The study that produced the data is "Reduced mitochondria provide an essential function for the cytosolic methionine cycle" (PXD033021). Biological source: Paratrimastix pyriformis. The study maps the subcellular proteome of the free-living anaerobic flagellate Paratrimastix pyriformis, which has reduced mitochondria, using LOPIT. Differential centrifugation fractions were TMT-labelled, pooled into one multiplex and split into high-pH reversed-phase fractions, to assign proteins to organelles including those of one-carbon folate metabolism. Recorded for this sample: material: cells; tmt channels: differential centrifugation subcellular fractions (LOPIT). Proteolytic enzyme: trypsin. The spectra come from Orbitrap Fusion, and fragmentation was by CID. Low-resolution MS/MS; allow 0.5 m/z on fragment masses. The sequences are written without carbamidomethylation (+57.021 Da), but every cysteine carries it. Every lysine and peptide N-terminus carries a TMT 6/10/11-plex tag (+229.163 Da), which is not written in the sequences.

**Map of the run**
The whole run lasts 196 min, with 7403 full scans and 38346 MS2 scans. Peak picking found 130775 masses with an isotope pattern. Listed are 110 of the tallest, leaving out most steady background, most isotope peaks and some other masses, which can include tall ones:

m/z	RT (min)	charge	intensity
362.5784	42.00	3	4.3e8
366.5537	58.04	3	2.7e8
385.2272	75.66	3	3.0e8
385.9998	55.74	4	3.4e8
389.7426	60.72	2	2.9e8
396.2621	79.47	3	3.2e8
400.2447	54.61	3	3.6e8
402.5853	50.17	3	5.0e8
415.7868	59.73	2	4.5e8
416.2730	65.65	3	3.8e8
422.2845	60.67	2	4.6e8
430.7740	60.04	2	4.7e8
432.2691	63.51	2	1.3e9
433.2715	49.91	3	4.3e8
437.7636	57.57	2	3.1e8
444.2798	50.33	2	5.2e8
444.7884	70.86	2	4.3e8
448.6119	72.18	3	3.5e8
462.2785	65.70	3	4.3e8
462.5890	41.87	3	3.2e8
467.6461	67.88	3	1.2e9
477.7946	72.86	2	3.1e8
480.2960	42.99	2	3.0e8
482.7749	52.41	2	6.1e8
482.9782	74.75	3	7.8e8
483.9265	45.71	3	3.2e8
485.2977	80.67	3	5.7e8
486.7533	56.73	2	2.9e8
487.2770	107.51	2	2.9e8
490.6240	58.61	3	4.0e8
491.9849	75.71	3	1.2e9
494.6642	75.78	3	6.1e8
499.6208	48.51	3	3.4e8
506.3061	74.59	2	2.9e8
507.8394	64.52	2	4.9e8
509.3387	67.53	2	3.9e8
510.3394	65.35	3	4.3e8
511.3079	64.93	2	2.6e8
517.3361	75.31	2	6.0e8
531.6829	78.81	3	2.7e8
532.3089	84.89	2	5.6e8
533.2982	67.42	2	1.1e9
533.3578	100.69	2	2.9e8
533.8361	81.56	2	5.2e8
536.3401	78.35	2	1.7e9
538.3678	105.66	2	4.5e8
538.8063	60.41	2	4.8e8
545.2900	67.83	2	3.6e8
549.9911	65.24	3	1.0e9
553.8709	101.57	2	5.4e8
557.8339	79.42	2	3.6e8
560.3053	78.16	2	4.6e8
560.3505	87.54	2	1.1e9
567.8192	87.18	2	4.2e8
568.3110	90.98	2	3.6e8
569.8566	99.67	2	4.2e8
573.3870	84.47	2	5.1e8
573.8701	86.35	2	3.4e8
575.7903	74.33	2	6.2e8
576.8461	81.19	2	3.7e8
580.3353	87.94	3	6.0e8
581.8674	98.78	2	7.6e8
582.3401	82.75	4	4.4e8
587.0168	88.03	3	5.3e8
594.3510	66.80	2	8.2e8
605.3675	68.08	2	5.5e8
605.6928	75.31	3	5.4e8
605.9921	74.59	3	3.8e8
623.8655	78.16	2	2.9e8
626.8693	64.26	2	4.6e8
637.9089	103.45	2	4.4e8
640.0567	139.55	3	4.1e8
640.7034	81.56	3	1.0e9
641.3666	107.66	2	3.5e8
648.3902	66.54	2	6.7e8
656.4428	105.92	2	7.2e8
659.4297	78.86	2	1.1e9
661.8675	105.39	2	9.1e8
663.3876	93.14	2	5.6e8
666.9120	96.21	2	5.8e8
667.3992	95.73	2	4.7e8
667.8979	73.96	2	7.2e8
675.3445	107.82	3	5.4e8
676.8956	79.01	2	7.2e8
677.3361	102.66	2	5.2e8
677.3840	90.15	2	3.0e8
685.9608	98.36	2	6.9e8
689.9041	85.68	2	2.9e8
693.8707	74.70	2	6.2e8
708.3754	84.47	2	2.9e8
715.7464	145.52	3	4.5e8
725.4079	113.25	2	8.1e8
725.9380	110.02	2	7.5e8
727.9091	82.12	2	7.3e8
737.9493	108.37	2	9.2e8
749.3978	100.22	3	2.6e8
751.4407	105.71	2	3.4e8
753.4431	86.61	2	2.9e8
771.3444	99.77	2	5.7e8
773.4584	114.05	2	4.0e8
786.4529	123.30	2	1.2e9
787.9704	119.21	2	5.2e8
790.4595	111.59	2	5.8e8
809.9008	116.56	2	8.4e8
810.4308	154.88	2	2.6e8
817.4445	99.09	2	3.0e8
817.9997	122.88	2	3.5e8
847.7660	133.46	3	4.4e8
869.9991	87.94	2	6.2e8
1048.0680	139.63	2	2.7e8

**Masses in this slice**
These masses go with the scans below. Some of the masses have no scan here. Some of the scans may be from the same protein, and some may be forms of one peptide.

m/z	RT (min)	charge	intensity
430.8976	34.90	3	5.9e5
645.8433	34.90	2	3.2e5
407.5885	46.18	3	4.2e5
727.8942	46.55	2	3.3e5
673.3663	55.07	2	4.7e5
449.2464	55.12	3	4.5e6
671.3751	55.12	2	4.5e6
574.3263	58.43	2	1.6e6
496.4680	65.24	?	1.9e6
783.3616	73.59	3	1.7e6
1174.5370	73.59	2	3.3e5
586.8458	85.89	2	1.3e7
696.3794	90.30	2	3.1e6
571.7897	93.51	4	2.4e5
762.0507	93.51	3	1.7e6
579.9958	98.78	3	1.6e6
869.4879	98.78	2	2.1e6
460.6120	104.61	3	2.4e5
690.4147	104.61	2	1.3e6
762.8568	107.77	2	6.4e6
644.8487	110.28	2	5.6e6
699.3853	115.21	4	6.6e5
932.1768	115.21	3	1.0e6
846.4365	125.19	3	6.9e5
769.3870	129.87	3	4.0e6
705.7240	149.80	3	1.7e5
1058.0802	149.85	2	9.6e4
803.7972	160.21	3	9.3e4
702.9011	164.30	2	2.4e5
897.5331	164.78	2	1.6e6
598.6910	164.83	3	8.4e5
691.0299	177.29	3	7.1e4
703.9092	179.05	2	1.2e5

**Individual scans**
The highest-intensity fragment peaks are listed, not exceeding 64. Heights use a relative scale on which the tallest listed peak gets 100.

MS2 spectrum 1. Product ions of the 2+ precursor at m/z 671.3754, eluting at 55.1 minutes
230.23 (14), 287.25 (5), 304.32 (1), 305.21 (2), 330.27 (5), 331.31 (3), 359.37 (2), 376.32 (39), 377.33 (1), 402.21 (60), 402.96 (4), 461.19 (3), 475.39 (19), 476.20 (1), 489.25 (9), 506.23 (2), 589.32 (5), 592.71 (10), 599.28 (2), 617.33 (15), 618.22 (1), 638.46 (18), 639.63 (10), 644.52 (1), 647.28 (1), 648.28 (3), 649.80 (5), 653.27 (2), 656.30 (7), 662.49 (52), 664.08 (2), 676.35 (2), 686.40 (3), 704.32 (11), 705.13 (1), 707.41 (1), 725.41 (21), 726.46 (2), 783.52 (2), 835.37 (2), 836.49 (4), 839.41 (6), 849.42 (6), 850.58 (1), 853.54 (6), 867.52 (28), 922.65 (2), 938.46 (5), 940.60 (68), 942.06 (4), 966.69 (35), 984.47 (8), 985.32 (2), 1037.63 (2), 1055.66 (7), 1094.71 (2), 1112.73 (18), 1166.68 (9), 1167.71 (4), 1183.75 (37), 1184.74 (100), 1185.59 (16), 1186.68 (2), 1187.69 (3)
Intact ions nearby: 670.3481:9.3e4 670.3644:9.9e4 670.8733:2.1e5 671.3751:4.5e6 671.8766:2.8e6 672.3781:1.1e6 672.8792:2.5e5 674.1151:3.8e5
Peak labels:
b1+ 287.25
y1+ 376.32
y1+ iso1 377.33
b2+ 402.21
a3+ 461.19
y2+ 475.39
y2+ iso1 476.20
b3+ 489.25
a4+ 589.32
b4+ 617.33
b4+ iso1 618.22
y3+ 638.46
p-H2O++ 662.49
a5+ 676.35
b5-H2O+ 686.40
b5+ 704.32
b5+ iso1 705.13
y4+ 725.41
y4+ iso1 726.46
y5-NH3+ 836.49
a6+ 839.41
b6-H2O+ 849.42
b6-H2O+ iso1 850.58
y5+ 853.54
b6+ 867.52
y6-H2O+ 922.65
a7+ 938.46
y6+ 940.60
b7+ 966.69
y7-H2O+ 1037.63
y7+ 1055.66
Proposed peptide: GDSQSYVK
Match confidence: firm
Next best: none

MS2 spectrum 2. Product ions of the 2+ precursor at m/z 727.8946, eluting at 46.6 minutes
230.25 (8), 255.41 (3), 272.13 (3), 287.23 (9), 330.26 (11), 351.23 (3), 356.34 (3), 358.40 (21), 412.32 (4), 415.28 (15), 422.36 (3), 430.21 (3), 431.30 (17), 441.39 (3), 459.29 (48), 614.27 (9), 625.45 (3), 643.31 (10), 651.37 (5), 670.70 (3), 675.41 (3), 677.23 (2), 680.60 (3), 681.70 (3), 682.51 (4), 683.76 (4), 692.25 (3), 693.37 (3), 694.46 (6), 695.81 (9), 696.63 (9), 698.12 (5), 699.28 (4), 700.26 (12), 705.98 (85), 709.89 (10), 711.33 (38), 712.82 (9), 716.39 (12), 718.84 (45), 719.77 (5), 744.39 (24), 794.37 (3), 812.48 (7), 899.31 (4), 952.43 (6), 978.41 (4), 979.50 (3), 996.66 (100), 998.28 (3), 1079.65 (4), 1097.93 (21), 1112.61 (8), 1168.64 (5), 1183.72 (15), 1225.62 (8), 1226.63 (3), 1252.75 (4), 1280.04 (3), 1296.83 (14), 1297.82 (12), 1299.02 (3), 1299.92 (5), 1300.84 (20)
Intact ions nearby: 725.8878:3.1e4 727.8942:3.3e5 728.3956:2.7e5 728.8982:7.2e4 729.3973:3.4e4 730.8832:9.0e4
Peak labels:
y2+ 272.13
b1+ 287.23
a2+ 330.26
y7++ 356.34
b2+ 358.40
y4-H2O+ 412.32
y4+ 430.21
a3+ 431.30
b3+ 459.29
y6+ 614.27
b5-H2O+ 625.45
b5+ 643.31
y7-NH3+ 694.46
y7+ 711.33
a6+ 716.39
p-H2O++ 718.84
b6+ 744.39
y8-H2O+ 794.37
y8+ 812.48
y10-H2O+ 978.41
y10+ 996.66
y11-H2O+ 1079.65
b10+ 1112.61
y12+ 1168.64
b11+ 1183.72
a12+ 1252.75
Proposed peptide: GATPSTPPSSAPR
Match confidence: firm
Next best: none

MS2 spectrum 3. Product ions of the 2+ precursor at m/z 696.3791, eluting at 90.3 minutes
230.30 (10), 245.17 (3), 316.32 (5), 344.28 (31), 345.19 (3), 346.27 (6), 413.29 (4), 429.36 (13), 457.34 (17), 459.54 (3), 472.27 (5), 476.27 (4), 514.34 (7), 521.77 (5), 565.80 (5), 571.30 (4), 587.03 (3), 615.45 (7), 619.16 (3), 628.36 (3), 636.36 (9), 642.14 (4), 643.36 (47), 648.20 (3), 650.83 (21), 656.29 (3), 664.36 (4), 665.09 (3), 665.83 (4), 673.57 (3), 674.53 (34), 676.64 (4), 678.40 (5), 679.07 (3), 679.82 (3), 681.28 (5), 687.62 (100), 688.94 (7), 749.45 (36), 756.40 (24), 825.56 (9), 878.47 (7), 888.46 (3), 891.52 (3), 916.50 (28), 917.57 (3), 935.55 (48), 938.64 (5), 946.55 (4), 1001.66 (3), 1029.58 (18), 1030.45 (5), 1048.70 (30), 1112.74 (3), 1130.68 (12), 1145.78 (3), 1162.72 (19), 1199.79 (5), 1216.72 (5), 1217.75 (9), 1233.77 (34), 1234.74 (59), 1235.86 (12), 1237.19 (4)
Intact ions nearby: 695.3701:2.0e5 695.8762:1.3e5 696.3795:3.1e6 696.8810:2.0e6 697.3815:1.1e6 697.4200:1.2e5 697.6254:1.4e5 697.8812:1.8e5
Peak labels:
y2-NH3+ 245.17
a1+ 316.32
b1+ 344.28
y3-NH3+ 346.27
a2+ 429.36
b2+ 457.34
y4+ 476.27
b3+ 514.34
a4+ 615.45
y5+ 636.36
b4+ 643.36
p-H2O++ 687.62
y6+ 749.45
b5+ 756.40
y7+ 878.47
b6+ 916.50
y8+ 935.55
b7+ 1029.58
b7+ iso1 1030.45
y9+ 1048.70
b8-H2O+ 1112.74
b8+ 1130.68
b9-H2O+ 1199.79
b9+ 1217.75
Proposed peptide: NLGELCITSR
Match confidence: firm
Next best: none

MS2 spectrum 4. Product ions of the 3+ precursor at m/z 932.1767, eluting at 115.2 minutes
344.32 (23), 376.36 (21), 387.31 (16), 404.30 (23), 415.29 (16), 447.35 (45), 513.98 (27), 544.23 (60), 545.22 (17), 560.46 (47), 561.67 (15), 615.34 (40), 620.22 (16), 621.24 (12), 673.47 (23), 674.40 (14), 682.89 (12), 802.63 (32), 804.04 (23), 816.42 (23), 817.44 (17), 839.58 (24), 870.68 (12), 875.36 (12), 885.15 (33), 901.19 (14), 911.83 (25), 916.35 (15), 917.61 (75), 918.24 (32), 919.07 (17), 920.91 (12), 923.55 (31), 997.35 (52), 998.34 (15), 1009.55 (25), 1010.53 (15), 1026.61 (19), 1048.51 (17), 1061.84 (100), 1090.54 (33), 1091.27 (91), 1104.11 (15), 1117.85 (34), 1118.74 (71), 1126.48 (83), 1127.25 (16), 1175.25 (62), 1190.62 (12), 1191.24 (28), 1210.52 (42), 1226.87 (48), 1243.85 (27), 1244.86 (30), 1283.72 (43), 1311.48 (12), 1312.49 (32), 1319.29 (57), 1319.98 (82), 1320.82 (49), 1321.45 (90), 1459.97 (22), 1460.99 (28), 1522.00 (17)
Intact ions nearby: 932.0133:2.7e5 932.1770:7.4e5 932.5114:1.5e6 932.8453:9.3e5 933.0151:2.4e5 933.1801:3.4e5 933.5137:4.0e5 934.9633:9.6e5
Peak labels:
b1+ 344.32
y1+ 376.36
a2+ 387.31
b2+ 415.29
y2+ 447.35
b8++ 513.98
b3+ 544.23
b3+ iso1 545.22
y3+ 560.46
b4+ 615.34
y4+ 673.47
y5+ 802.63
b14++ 804.04
b15++ 839.58
y14++ 885.15
b16-H2O++ 923.55
b17++ 997.35
b8-NH3+ 1009.55
b8-NH3+ iso1 1010.53
b8+ 1026.61
b18++ 1061.84
y18++ 1090.54
y19++ 1126.48
y20++ 1190.62
b21++ 1210.52
Proposed peptide: NAEAPSARPPSTPTAWEEILAK
Match confidence: firm
Next best: none

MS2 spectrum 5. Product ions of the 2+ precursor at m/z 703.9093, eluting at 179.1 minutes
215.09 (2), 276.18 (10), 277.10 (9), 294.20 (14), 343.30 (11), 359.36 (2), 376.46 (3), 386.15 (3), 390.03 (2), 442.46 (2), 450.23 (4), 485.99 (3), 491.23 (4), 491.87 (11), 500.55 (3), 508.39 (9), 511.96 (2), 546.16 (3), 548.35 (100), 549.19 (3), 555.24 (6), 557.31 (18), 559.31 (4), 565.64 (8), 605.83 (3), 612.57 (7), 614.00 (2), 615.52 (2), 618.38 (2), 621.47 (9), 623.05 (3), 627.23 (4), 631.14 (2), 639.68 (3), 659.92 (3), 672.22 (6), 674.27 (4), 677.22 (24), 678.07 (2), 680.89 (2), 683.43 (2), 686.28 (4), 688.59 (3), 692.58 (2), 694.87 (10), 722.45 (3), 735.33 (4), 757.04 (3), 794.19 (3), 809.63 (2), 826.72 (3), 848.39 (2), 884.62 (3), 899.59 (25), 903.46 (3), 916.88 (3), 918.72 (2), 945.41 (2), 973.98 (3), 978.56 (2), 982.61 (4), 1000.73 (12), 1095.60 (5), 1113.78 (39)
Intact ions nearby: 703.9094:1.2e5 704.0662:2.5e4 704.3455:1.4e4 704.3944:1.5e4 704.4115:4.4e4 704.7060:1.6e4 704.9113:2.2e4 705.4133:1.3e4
Peak labels:
y2-H2O+ 276.18
y2+ 294.20
y4-NH3+ 491.23
y4+ 508.39
b3+ 559.31
y5+ 621.47
p-H2O++ 694.87
b7+ 899.59
b8-H2O+ 982.61
b8+ 1000.73
b9+ 1113.78
Proposed peptide: TLDLGGLTLQF
Match confidence: firm
Next best: none

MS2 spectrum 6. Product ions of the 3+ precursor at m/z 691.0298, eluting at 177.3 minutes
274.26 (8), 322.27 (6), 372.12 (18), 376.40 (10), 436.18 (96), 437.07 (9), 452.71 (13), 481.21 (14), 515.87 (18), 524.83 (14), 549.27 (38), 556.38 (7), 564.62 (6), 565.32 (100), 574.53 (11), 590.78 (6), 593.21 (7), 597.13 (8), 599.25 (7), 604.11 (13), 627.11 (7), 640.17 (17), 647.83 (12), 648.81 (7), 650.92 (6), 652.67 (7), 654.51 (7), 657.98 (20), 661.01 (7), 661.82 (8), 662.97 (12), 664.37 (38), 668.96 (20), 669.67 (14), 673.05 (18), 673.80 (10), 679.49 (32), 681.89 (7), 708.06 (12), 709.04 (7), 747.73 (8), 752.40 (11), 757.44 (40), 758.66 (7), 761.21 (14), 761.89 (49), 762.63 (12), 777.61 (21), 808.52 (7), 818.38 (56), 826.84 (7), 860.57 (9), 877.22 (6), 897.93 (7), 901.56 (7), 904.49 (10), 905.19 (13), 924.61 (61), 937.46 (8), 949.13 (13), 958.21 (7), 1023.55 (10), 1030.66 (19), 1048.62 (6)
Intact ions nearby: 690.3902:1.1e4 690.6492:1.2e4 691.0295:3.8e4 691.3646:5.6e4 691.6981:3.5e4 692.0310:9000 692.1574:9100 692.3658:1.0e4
Peak labels:
y2+ 322.27
y3+ 436.18
y3+ iso1 437.07
b8-H2O++ 515.87
b8++ 524.83
y4+ 549.27
b9-H2O++ 565.32
b9++ 574.53
b10++ 647.83
y11++ 657.98
b5+ 757.44
b12++ 761.89
y6+ 777.61
b13++ 818.38
b6+ 904.49
y7+ 924.61
b15++ 949.13
y8+ 1023.55
b8+ 1048.62
Proposed peptide: EDLAVFGSVFDILNM(+15.99)R
Match confidence: firm
Next best: none

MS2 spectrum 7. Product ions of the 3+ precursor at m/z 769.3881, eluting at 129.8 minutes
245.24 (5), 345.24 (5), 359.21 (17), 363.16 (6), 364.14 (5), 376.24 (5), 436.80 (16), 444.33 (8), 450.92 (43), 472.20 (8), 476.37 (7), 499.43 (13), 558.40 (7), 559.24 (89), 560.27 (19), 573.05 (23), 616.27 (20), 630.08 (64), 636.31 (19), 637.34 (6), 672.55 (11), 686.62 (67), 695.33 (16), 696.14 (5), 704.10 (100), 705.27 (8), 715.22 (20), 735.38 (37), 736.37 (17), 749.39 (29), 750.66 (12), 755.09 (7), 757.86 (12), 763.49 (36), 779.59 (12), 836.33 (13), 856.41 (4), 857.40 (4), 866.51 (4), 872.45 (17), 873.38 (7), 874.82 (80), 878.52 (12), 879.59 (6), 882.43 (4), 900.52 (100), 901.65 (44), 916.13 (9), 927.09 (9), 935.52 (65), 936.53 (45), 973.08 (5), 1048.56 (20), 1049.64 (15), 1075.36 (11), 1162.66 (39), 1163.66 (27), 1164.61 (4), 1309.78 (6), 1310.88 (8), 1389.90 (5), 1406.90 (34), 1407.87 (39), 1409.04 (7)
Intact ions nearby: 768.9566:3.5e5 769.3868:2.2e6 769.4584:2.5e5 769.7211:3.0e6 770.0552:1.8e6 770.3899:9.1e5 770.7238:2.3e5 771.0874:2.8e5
Against scan 3, the neutral mass is about 914.40 Da heavier. The peaks in common include that scan's y4+, y5+, y6+, y7+, y8+ and y9+.
Peak labels:
y2-NH3+ 245.24
y3+ 363.16
b2+ 444.33
b6++ 450.92
y4+ 476.37
b7++ 499.43
b3+ 559.24
b3+ iso1 560.27
b8++ or y10-H2O++ 573.05
b4+ 616.27
b9++ 630.08
y5+ 636.31
y5+ iso1 637.34
b10++ 686.62
y12-NH3++ or y12-H2O++ 695.33
y12++ 704.10
b11++ 715.22
a5+ 735.38
y6+ 749.39
b12++ 779.59
b13++ 836.33
a6+ 872.45
y15++ 874.82
y7+ 878.52
y7+ iso1 879.59
b6-H2O+ 882.43
b6+ 900.52
b6+ iso1 901.65
b14++ 916.13
y8+ 935.52
y8+ iso1 936.53
y9+ 1048.56
y9+ iso1 1049.64
y10+ 1162.66
y10+ iso1 1163.66
y11+ 1309.78
y12+ 1406.90
Proposed peptide: DVDGFHPFNLGELCITSR
Match confidence: firm
Next best: none

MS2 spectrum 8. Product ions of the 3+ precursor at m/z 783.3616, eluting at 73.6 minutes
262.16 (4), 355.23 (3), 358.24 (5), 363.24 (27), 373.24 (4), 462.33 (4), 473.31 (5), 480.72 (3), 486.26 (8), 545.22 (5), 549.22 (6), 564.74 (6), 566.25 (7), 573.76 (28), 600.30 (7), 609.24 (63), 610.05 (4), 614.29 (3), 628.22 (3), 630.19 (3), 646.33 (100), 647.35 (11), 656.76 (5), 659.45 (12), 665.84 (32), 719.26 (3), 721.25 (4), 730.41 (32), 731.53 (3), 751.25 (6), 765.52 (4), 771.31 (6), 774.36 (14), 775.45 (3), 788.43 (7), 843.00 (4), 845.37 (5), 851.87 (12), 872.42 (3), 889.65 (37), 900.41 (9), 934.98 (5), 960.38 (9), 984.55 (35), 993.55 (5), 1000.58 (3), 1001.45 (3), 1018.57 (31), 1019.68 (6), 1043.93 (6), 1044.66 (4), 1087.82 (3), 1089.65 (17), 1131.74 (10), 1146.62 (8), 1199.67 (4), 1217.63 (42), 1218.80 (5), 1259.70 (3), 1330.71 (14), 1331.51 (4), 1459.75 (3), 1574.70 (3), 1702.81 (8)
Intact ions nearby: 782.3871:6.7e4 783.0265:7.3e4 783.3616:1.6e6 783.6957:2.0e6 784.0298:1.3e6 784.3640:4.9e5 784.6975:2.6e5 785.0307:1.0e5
Peak labels:
y2+ 262.16
b2+ 358.24
y3+ 363.24
y4+ 462.33
b3+ 473.31
y5+ 549.22
y10++ 566.25
b10++ 573.76
b11-H2O++ 600.30
b11++ 609.24
y6+ 646.33
y6+ iso1 647.35
b5+ 659.45
b12++ 665.84
b13++ 730.41
y7+ 774.36
y7+ iso1 775.45
b6+ 788.43
b15-H2O++ 843.00
b15++ 851.87
y8-NH3+ 872.42
y8+ 889.65
b16++ 900.41
b17-H2O++ 934.98
b8+ 960.38
b18-H2O++ 984.55
b18++ 993.55
y9-H2O+ 1000.58
y9+ 1018.57
y9+ iso1 1019.68
b20++ 1087.82
b9+ 1089.65
y10+ 1131.74
b10+ 1146.62
b11-H2O+ 1199.67
b11+ 1217.63
b11+ iso1 1218.80
y12+ 1259.70
b12+ 1330.71
b12+ iso1 1331.51
b13+ 1459.75
b14+ 1574.70
b15+ 1702.81
Proposed peptide: GADGEEGDEGALEDQPSVTSR
Match confidence: firm
Next best: none

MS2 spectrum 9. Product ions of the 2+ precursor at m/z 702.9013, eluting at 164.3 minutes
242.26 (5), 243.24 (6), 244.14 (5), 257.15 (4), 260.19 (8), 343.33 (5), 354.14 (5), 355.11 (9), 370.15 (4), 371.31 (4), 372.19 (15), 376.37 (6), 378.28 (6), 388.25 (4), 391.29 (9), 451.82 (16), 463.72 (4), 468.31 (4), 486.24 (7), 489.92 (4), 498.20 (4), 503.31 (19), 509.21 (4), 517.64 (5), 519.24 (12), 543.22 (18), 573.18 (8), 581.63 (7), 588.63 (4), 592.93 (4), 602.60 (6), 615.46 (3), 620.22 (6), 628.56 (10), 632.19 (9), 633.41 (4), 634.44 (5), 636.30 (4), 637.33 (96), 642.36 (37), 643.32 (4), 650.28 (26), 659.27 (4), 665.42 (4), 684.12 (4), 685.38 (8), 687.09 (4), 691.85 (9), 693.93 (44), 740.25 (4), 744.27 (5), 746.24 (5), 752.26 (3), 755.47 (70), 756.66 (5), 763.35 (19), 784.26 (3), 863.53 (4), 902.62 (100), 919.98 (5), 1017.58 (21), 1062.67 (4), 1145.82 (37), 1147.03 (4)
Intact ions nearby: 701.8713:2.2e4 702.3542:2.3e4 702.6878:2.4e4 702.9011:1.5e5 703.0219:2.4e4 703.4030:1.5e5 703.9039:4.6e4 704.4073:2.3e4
Peak labels:
y2+ 260.19
b1+ 343.33
y3-H2O+ 370.15
y3+ 388.25
y4-NH3+ 486.24
y4+ 503.31
b3+ 543.22
b4+ 642.36
b4+ iso1 643.32
y5+ 650.28
p-H2O++ 693.93
b5+ 755.47
b5+ iso1 756.66
y6+ 763.35
b6+ 902.62
b7+ 1017.58
y9+ 1062.67
b8+ 1145.82
Proposed peptide: LAEVLFDQQL
Match confidence: firm
Next best: none

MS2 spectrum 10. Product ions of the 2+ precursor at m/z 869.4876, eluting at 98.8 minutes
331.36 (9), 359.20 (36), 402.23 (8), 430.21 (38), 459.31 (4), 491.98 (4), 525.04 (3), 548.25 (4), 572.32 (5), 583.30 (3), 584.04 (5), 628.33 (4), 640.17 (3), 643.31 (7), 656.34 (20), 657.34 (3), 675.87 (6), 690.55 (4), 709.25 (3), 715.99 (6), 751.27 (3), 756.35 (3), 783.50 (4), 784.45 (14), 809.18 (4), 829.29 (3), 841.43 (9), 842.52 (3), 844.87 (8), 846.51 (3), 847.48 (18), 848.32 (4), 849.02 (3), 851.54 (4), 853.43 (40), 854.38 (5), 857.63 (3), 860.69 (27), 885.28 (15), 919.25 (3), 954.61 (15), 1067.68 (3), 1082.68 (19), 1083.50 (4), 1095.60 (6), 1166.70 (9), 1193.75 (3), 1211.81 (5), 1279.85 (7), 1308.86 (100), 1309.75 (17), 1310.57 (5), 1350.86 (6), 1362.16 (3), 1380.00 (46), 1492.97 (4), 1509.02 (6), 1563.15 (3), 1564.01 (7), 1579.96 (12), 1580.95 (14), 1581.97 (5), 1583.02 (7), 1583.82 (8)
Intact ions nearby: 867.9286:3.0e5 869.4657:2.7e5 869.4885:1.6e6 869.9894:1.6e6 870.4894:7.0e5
Peak labels:
a1+ 331.36
b1+ 359.20
a2+ 402.23
b2+ 430.21
y5+ 459.31
y6+ 572.32
a4+ 628.33
y7+ 643.31
b4+ 656.34
b4+ iso1 657.34
y14++ 690.55
b5+ 784.45
y9+ 853.43
y9+ iso1 854.38
a6+ 857.63
p-H2O++ 860.69
b6+ 885.28
y10+ 954.61
a8+ 1067.68
y11+ 1082.68
y11+ iso1 1083.50
b8+ 1095.60
b9+ 1166.70
y12-H2O+ 1193.75
y12+ 1211.81
b10+ 1279.85
y13+ 1308.86
y13+ iso1 1309.75
b11+ 1350.86
y14+ 1380.00
b13+ 1492.97
b14+ 1564.01
Proposed peptide: EAPEQTPLALAAAAR
Match confidence: firm
Next best: none

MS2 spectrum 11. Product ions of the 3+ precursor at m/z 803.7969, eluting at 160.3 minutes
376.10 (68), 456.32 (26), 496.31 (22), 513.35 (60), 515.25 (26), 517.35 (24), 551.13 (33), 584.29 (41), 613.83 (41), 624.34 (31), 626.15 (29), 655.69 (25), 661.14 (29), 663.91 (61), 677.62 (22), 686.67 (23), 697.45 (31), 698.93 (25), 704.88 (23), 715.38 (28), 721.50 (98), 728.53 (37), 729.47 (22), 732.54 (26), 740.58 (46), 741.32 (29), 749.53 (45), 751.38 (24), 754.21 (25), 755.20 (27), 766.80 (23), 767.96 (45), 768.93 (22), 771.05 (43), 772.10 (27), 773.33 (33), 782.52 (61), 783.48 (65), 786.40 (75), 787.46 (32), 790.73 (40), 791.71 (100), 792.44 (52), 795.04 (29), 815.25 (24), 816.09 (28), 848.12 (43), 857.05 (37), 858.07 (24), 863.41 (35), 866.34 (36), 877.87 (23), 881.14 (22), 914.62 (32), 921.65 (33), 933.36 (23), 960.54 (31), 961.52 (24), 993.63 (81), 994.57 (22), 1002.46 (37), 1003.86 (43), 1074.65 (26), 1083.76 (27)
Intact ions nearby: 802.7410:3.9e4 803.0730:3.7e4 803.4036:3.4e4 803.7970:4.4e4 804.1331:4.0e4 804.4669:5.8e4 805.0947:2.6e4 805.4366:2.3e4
Peak labels:
y1+ 376.10
y6++ or b2-H2O+ 456.32
y2-NH3+ 496.31
y2+ 513.35
y3+ 584.29
b10++ 663.91
y4+ 697.45
y11++ 698.93
y5-H2O+ 792.44
b5+ 815.25
b14++ 857.05
b6+ 914.62
y8+ 1083.76
Proposed peptide: DEIIDVVNQATATLLAHK
Match confidence: good
Next best: none

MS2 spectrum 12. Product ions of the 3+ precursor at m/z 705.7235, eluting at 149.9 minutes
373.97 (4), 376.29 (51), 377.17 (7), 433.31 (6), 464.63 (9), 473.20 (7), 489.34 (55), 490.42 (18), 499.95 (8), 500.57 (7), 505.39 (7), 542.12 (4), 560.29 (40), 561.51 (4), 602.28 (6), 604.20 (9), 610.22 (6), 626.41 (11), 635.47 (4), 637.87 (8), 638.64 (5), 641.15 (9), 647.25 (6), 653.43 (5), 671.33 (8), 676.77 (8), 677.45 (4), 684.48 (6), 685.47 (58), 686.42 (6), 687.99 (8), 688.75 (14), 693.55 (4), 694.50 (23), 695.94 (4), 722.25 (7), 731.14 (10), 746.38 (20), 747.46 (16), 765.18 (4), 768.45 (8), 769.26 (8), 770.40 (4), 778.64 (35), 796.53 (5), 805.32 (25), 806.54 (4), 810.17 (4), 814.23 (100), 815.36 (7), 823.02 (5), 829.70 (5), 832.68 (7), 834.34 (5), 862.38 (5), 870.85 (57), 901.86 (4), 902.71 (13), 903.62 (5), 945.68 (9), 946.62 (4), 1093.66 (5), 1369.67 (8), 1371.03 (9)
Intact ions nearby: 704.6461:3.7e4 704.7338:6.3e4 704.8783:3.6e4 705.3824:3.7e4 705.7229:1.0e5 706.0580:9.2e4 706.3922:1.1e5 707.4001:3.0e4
Peak labels:
y1+ 376.29
y1+ iso1 377.17
b7-H2O++ or b7-NH3++ 464.63
b7++ 473.20
y2+ 489.34
y2+ iso1 490.42
y3+ 560.29
b9++ 604.20
b10++ 685.47
b5+ 731.14
y4+ 746.38
b11-H2O++ 769.26
b11++ 778.64
b12-H2O++ or b12-NH3++ 805.32
b12++ 814.23
b13++ 870.85
b7+ 945.68
b7+ iso1 946.62
b10+ 1369.67
Proposed peptide: GEVDTTIFNYWALK
Match confidence: firm
Next best: none

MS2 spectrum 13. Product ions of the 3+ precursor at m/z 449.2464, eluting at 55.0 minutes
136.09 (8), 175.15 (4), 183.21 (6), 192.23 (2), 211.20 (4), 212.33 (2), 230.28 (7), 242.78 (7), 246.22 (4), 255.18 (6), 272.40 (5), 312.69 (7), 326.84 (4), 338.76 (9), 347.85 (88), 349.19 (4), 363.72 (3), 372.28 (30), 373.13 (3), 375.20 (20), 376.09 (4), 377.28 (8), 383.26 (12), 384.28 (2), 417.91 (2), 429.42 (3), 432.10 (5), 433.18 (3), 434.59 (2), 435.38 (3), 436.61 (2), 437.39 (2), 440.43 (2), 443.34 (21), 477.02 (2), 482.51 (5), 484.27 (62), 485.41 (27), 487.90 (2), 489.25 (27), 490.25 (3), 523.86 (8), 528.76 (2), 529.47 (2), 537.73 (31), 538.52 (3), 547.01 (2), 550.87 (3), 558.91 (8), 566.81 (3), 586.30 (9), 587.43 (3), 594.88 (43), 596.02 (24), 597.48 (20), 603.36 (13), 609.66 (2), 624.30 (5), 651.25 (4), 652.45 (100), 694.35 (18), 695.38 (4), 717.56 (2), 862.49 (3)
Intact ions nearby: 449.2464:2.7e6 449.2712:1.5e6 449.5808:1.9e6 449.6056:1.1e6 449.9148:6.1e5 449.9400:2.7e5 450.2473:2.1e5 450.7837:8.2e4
Peak labels:
imm(Y) 136.09
y1+ 175.15
y2+ 246.22
y6-H2O++ 338.76
y6++ 347.85
b5++ 375.20
y3+ 383.26
y3+ iso1 384.28
y7++ 429.42
p-H2O+++ 443.34
y4+ 484.27
y4+ iso1 485.41
b3+ 489.25
b3+ iso1 490.25
b8++ 550.87
b9++ 586.30
y5+ 597.48
b4+ 652.45
y6+ 694.35
y6+ iso1 695.38
b6+ 862.49
Proposed peptide: AMGYPITHAR
Match confidence: firm
Next best: none

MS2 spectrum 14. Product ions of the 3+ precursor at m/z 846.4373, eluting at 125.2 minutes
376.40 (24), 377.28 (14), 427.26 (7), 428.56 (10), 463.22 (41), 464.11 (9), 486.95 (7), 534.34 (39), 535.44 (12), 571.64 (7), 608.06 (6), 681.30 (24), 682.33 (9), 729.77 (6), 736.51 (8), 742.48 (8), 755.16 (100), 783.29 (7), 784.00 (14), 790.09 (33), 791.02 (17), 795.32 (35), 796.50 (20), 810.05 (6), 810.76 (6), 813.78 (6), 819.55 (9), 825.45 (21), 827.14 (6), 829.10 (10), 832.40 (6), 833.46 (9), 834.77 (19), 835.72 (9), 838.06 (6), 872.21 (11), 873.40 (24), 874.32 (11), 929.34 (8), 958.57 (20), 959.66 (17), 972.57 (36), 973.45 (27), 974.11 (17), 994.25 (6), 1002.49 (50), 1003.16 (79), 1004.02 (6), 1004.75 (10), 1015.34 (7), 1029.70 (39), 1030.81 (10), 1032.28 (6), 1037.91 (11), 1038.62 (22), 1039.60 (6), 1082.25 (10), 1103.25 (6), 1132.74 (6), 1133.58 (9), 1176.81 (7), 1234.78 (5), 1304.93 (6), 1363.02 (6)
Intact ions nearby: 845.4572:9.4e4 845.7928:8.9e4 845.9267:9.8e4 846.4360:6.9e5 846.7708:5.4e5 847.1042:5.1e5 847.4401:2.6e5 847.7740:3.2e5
Peak labels:
y1+ 376.40
y2+ 463.22
y2+ iso1 464.11
y3+ 534.34
y3+ iso1 535.44
y4+ or b10++ 681.30
b5-H2O+ 742.48
b11++ 755.16
y11++ 783.29
b12++ 790.09
y5+ 795.32
y5+ iso1 796.50
b13++ 872.21
b6+ 873.40
b6+ iso1 874.32
y6+ 958.57
b7+ 972.57
b7+ iso1 973.45
b15++ 1002.49
y7+ 1029.70
y7+ iso1 1030.81
b16++ 1037.91
b8+ 1132.74
Proposed peptide: FPNATLVCTQM(+15.99)AYNFASK
Match confidence: firm
Next best: none

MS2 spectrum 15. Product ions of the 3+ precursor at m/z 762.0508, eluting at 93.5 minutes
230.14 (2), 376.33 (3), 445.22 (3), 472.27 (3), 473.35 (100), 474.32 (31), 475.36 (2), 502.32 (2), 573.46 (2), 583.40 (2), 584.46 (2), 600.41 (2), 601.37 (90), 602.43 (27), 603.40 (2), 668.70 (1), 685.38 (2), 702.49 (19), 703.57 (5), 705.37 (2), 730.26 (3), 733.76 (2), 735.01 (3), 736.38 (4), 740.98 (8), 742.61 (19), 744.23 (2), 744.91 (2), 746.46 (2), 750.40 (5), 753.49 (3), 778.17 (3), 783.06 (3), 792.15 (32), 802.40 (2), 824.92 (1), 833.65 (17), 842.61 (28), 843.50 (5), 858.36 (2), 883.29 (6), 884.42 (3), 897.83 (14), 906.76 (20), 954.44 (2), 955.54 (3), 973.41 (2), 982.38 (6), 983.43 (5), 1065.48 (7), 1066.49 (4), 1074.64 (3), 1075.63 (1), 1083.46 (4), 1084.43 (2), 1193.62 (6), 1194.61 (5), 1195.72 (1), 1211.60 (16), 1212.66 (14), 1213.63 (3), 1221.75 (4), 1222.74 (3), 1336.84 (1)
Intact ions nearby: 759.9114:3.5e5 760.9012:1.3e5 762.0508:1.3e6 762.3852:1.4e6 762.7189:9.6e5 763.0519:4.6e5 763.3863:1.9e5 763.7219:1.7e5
Peak labels:
y1+ 376.33
b2+ 445.22
y2+ 473.35
y3+ or b4+ 601.37
y4+ 702.49
y4+ iso1 703.57
b11++ 742.61
b12-H2O++ 783.06
b12++ 792.15
b13-H2O++ or y12-H2O++ 833.65
y12++ or b13++ 842.61
b6+ 858.36
b14-H2O++ or b14-NH3++ 897.83
b14++ 906.76
b8+ 1074.64
b8+ iso1 1075.63
b9+ 1221.75
b9+ iso1 1222.74
Proposed peptide: SQGVPCDTFDM(+15.99)VTQPK
Match confidence: firm
Next best: none

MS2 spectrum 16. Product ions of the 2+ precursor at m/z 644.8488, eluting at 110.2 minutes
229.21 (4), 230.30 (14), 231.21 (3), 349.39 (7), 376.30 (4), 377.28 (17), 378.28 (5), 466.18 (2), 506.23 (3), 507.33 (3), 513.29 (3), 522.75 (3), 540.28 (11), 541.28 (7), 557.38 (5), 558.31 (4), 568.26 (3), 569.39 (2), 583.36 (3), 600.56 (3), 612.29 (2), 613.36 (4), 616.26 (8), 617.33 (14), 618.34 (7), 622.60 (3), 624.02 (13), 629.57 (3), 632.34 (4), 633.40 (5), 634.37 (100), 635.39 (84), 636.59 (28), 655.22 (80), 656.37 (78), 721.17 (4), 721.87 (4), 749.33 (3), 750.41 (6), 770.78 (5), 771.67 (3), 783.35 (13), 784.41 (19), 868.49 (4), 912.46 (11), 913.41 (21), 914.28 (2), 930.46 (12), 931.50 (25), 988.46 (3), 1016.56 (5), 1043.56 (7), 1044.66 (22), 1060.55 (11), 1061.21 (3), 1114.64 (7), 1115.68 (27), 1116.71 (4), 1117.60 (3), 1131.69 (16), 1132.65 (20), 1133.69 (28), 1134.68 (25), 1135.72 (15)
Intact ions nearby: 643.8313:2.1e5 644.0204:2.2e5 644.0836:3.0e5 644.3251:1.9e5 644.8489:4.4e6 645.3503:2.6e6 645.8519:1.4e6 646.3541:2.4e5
Peak labels:
y2-NH3+ 229.21
a1+ 349.39
b1+ 377.28
b1+ iso1 378.28
y4+ 506.23
b2+ 540.28
y5-NH3+ 617.33
y5-NH3+ iso1 618.34
y5+ 634.37
b3+ 655.22
y6+ 749.33
b4+ 783.35
y7+ 912.46
b5-NH3+ 913.41
b5-NH3+ iso1 914.28
b5+ 930.46
b6+ 1043.56
b7+ 1114.64
Proposed peptide: FYDQFLAR
Match confidence: firm
Next best: none

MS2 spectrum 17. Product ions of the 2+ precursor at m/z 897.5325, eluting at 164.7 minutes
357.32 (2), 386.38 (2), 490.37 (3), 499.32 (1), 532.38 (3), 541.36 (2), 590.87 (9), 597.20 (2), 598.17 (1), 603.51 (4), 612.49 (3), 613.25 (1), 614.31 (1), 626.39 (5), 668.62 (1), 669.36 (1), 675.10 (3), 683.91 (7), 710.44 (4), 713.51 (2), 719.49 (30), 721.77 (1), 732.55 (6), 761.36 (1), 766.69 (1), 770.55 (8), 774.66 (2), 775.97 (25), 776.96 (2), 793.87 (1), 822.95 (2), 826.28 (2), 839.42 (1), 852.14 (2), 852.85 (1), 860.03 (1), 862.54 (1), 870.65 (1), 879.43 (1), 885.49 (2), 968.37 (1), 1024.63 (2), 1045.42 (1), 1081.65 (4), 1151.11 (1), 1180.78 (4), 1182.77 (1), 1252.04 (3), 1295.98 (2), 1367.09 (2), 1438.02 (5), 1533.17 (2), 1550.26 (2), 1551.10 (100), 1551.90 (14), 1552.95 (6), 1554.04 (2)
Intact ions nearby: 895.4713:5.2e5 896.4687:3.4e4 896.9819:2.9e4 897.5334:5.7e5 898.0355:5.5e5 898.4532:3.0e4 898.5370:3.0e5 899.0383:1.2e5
Peak labels:
y3+ 357.32
b4+ 612.49
y7+ 713.51
b6+ 770.55
y10+ 1024.63
b9+ 1081.65
b10+ 1180.78
b11+ 1252.04
b13+ 1438.02
b14+ 1551.10
Proposed peptide: GVLLGTPTLVADALPQ
Match confidence: firm
Next best: none

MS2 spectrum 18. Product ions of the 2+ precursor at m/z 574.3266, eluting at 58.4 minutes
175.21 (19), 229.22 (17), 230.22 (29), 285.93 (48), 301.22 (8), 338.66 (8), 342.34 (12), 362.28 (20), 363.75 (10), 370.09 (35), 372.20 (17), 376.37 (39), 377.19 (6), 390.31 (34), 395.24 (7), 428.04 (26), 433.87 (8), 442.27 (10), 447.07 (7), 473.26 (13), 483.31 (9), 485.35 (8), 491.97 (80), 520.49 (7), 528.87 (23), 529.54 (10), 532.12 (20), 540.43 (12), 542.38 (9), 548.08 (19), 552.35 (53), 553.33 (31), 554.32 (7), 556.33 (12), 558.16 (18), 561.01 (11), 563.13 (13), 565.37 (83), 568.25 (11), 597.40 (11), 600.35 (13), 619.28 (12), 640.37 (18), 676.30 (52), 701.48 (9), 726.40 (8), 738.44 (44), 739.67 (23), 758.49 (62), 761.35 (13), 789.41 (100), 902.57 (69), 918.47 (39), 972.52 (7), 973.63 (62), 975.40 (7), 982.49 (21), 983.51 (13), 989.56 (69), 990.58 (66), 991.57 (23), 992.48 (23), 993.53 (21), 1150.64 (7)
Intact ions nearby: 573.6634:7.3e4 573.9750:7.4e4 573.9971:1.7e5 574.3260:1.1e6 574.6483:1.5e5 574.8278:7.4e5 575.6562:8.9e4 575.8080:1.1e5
Peak labels:
y1+ 175.21
y2-NH3+ 229.22
y3-NH3+ or y7-H2O++ 342.34
a1+ 362.28
b1+ 390.31
b2+ 447.07
a3+ 520.49
y5+ 529.54
b3+ 548.08
p-H2O++ 565.37
y6+ 600.35
b4+ 619.28
b5+ 676.30
y7+ 701.48
y8+ 758.49
b6+ 789.41
b7+ 902.57
b8+ 973.63
Proposed peptide: CGTAGIIAR
Match confidence: firm
Next best: none

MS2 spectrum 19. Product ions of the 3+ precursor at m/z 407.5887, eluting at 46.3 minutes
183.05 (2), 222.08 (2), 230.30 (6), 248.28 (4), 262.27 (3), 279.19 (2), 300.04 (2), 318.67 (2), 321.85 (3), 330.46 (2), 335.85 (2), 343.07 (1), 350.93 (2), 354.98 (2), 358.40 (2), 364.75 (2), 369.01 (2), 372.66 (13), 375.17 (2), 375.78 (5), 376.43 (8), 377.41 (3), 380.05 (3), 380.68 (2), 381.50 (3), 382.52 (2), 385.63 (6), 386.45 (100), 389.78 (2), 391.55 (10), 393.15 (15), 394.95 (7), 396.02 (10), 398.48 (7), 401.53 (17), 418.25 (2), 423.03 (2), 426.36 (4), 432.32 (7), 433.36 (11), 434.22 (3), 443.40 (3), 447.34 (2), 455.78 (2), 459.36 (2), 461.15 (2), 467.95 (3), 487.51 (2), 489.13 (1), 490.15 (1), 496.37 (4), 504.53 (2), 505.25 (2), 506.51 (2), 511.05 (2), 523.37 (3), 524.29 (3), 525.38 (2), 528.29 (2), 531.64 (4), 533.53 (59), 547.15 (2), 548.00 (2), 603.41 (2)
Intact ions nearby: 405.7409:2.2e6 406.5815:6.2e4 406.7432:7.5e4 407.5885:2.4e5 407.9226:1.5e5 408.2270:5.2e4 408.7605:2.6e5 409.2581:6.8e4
Peak labels: no ion series assigned
Proposed peptide: unidentified

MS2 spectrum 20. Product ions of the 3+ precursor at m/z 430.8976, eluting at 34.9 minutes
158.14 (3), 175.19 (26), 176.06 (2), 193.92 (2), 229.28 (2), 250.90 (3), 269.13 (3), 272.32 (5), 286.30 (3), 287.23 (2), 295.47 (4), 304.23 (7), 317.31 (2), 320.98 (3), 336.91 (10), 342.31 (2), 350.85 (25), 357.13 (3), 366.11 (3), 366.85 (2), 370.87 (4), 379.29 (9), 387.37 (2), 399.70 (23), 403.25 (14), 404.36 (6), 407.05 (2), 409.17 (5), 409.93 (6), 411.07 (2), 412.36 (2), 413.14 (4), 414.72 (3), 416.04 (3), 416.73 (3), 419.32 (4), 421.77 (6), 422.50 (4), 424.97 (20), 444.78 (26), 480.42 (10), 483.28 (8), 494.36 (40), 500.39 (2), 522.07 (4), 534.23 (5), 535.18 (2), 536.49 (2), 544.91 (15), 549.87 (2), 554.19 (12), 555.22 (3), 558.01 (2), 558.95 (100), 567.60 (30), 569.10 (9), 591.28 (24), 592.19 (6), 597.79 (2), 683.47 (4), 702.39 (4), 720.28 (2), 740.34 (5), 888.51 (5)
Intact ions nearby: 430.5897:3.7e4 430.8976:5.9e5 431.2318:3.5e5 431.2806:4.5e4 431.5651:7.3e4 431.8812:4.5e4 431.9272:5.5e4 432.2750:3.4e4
Peak labels:
y1-NH3+ 158.14
y1+ 175.19
y2+ 304.23
b5++ 350.85
b6++ 379.29
y3+ 403.25
b7++ 444.78
b3-NH3+ 483.28
b8++ 494.36
b3+ 500.39
y4+ 534.23
y4+ iso1 535.18
b9++ 558.95
y5+ 591.28
y5+ iso1 592.19
y6+ 720.28
b7+ 888.51
Proposed peptide: RGGAEGMVER
Match confidence: firm
Next best: none

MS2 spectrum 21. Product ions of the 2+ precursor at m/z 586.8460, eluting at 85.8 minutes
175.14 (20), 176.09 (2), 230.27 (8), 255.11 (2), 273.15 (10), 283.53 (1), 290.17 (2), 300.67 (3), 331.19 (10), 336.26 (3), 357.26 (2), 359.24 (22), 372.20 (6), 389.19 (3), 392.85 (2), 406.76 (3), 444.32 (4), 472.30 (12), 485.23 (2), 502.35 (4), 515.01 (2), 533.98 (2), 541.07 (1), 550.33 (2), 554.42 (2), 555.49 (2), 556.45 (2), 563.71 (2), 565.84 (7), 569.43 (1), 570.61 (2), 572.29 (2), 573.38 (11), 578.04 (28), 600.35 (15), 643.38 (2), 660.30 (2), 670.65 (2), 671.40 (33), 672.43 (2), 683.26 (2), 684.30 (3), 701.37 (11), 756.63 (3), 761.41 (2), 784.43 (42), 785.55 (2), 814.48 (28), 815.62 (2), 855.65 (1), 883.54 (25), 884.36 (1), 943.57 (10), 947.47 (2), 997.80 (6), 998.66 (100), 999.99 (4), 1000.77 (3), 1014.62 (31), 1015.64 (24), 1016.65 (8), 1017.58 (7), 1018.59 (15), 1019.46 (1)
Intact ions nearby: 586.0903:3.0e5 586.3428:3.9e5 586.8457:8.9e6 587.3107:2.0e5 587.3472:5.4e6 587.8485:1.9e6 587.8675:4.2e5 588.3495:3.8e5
Peak labels:
y1+ 175.14
y2-NH3+ 273.15
y2+ 290.17
a1+ 331.19
b1+ 359.24
y3-NH3+ 372.20
y3+ 389.19
a2+ 444.32
b2+ 472.30
y4-NH3+ 485.23
y4+ 502.35
y5+ 573.38
p-H2O++ 578.04
b3+ 600.35
b4+ 671.40
b4+ iso1 672.43
y6-NH3+ 684.30
y6+ 701.37
b5+ 784.43
b5+ iso1 785.55
y7+ 814.48
y7+ iso1 815.62
b6+ 883.54
b6+ iso1 884.36
b7+ 998.66
Proposed peptide: ELQALVDR
Match confidence: firm
Next best: none

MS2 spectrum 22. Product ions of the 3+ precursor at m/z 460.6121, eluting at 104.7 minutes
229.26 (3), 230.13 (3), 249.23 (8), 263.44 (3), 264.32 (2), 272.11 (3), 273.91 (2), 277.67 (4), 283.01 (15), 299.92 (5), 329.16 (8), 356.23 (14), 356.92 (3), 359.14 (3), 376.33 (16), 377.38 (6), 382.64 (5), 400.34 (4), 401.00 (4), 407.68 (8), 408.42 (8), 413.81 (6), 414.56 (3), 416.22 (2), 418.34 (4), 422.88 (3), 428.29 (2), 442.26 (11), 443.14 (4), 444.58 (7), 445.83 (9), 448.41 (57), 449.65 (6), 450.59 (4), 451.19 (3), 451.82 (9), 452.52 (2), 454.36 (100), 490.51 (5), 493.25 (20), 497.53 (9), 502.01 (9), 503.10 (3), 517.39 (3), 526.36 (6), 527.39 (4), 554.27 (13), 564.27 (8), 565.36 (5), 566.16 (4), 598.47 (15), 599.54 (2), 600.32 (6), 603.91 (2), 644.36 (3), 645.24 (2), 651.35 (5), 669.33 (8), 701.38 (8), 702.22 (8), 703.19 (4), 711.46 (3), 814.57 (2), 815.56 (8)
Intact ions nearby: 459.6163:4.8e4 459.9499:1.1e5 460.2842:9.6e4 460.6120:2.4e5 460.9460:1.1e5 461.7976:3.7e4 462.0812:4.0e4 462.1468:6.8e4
Peak labels:
y2+ 272.11
y6++ 277.67
y3+ 329.16
b5++ 356.23
b7++ 442.26
p-H2O+++ 454.36
y6+ 554.27
b4+ 598.47
b4+ iso1 599.54
y7+ 669.33
b5+ 711.46
Proposed peptide: IALALDGPAGPR
Match confidence: firm
Next best: none

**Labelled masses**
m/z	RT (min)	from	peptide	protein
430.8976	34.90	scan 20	RGGAEGMVER	Regulator of MON1-CCZ1 complex N-terminal domain-containing protein (A0ABQ8UPP9)
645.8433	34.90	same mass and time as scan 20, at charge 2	RGGAEGMVER	Regulator of MON1-CCZ1 complex N-terminal domain-containing protein (A0ABQ8UPP9)
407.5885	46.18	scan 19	unlabelled	-
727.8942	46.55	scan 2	GATPSTPPSSAPR	Regulator of MON1-CCZ1 complex N-terminal domain-containing protein (A0ABQ8UPP9)
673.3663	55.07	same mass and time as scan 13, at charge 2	AMGYPITHAR	Squalene-tetrahymanol cyclase (H3K1N9)
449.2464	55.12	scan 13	AMGYPITHAR	Squalene-tetrahymanol cyclase (H3K1N9)
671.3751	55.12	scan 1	GDSQSYVK	Bifunctional protein FolD 2 (A0ABQ8USU7)
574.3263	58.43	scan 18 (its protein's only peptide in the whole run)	CGTAGIIAR	Purine nucleoside phosphorylase DeoD-type (A0ABQ8UCD8) (rests on one peptide)
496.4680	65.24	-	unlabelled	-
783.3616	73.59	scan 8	GADGEEGDEGALEDQPSVTSR	Regulator of MON1-CCZ1 complex N-terminal domain-containing protein (A0ABQ8UPP9)
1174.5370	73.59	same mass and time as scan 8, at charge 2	GADGEEGDEGALEDQPSVTSR	Regulator of MON1-CCZ1 complex N-terminal domain-containing protein (A0ABQ8UPP9)
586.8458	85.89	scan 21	ELQALVDR	Squalene-tetrahymanol cyclase (H3K1N9)
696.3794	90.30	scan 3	NLGELCITSR	Bifunctional protein FolD 2 (A0ABQ8USU7)
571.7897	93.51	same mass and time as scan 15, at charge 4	SQGVPCDTFDM(+15.99)VTQPK	Flavo-diiron protein FprA1 (A0ABQ8U812)
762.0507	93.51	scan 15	SQGVPCDTFDM(+15.99)VTQPK	Flavo-diiron protein FprA1 (A0ABQ8U812)
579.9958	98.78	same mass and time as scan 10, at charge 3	EAPEQTPLALAAAAR	Regulator of MON1-CCZ1 complex N-terminal domain-containing protein (A0ABQ8UPP9)
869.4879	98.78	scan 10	EAPEQTPLALAAAAR	Regulator of MON1-CCZ1 complex N-terminal domain-containing protein (A0ABQ8UPP9)
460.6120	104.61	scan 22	IALALDGPAGPR	Regulator of MON1-CCZ1 complex N-terminal domain-containing protein (A0ABQ8UPP9)
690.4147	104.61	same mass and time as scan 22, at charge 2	IALALDGPAGPR	Regulator of MON1-CCZ1 complex N-terminal domain-containing protein (A0ABQ8UPP9)
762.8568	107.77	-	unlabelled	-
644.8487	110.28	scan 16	FYDQFLAR	Flavo-diiron protein FprA1 (A0ABQ8U812)
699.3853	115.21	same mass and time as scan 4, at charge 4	NAEAPSARPPSTPTAWEEILAK	Regulator of MON1-CCZ1 complex N-terminal domain-containing protein (A0ABQ8UPP9)
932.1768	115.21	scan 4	NAEAPSARPPSTPTAWEEILAK	Regulator of MON1-CCZ1 complex N-terminal domain-containing protein (A0ABQ8UPP9)
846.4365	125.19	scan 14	FPNATLVCTQM(+15.99)AYNFASK	Flavo-diiron protein FprA1 (A0ABQ8U812)
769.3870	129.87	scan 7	DVDGFHPFNLGELCITSR	Bifunctional protein FolD 2 (A0ABQ8USU7)
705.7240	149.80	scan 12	GEVDTTIFNYWALK	Squalene-tetrahymanol cyclase (H3K1N9)
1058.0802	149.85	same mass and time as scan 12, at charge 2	GEVDTTIFNYWALK	Squalene-tetrahymanol cyclase (H3K1N9)
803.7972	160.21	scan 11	DEIIDVVNQATATLLAHK	Squalene-tetrahymanol cyclase (H3K1N9)
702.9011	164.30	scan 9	LAEVLFDQQL	Squalene-tetrahymanol cyclase (H3K1N9)
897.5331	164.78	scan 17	GVLLGTPTLVADALPQ	Flavo-diiron protein FprA1 (A0ABQ8U812)
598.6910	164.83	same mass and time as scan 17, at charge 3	GVLLGTPTLVADALPQ	Flavo-diiron protein FprA1 (A0ABQ8U812)
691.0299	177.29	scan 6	EDLAVFGSVFDILNM(+15.99)R	Regulator of MON1-CCZ1 complex N-terminal domain-containing protein (A0ABQ8UPP9)
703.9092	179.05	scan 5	TLDLGGLTLQF	Flavo-diiron protein FprA1 (A0ABQ8U812)

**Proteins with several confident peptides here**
- Scans 1, 3 and 7: 3 peptides of Bifunctional protein FolD 2 (PAPYR_3253, A0ABQ8USU7). These scans cover residues 55-62 and 129-146 of its 336 residues.
- Scans 2, 4, 6, 8, 10, 20 and 22: 7 peptides of Regulator of MON1-CCZ1 complex N-terminal domain-containing protein (PAPYR_3464, A0ABQ8UPP9). These scans cover residues 413-444, 1153-1173, 1406-1420, 1640-1652, 3782-3793 and 4107-4122 of its 4200 residues.
- Scans 5, 14, 15, 16 and 17: 5 peptides of Flavo-diiron protein FprA1 (PAPYR_9607, A0ABQ8U812). These scans cover residues 58-65, 100-117, 134-144, 282-297 and 309-324 of its 436 residues.
- Scans 9, 11, 12, 13 and 21: 5 peptides of Squalene-tetrahymanol cyclase (H3K1N9). These scans cover residues 27-44, 86-95, 111-134 and 273-280 of its 682 residues.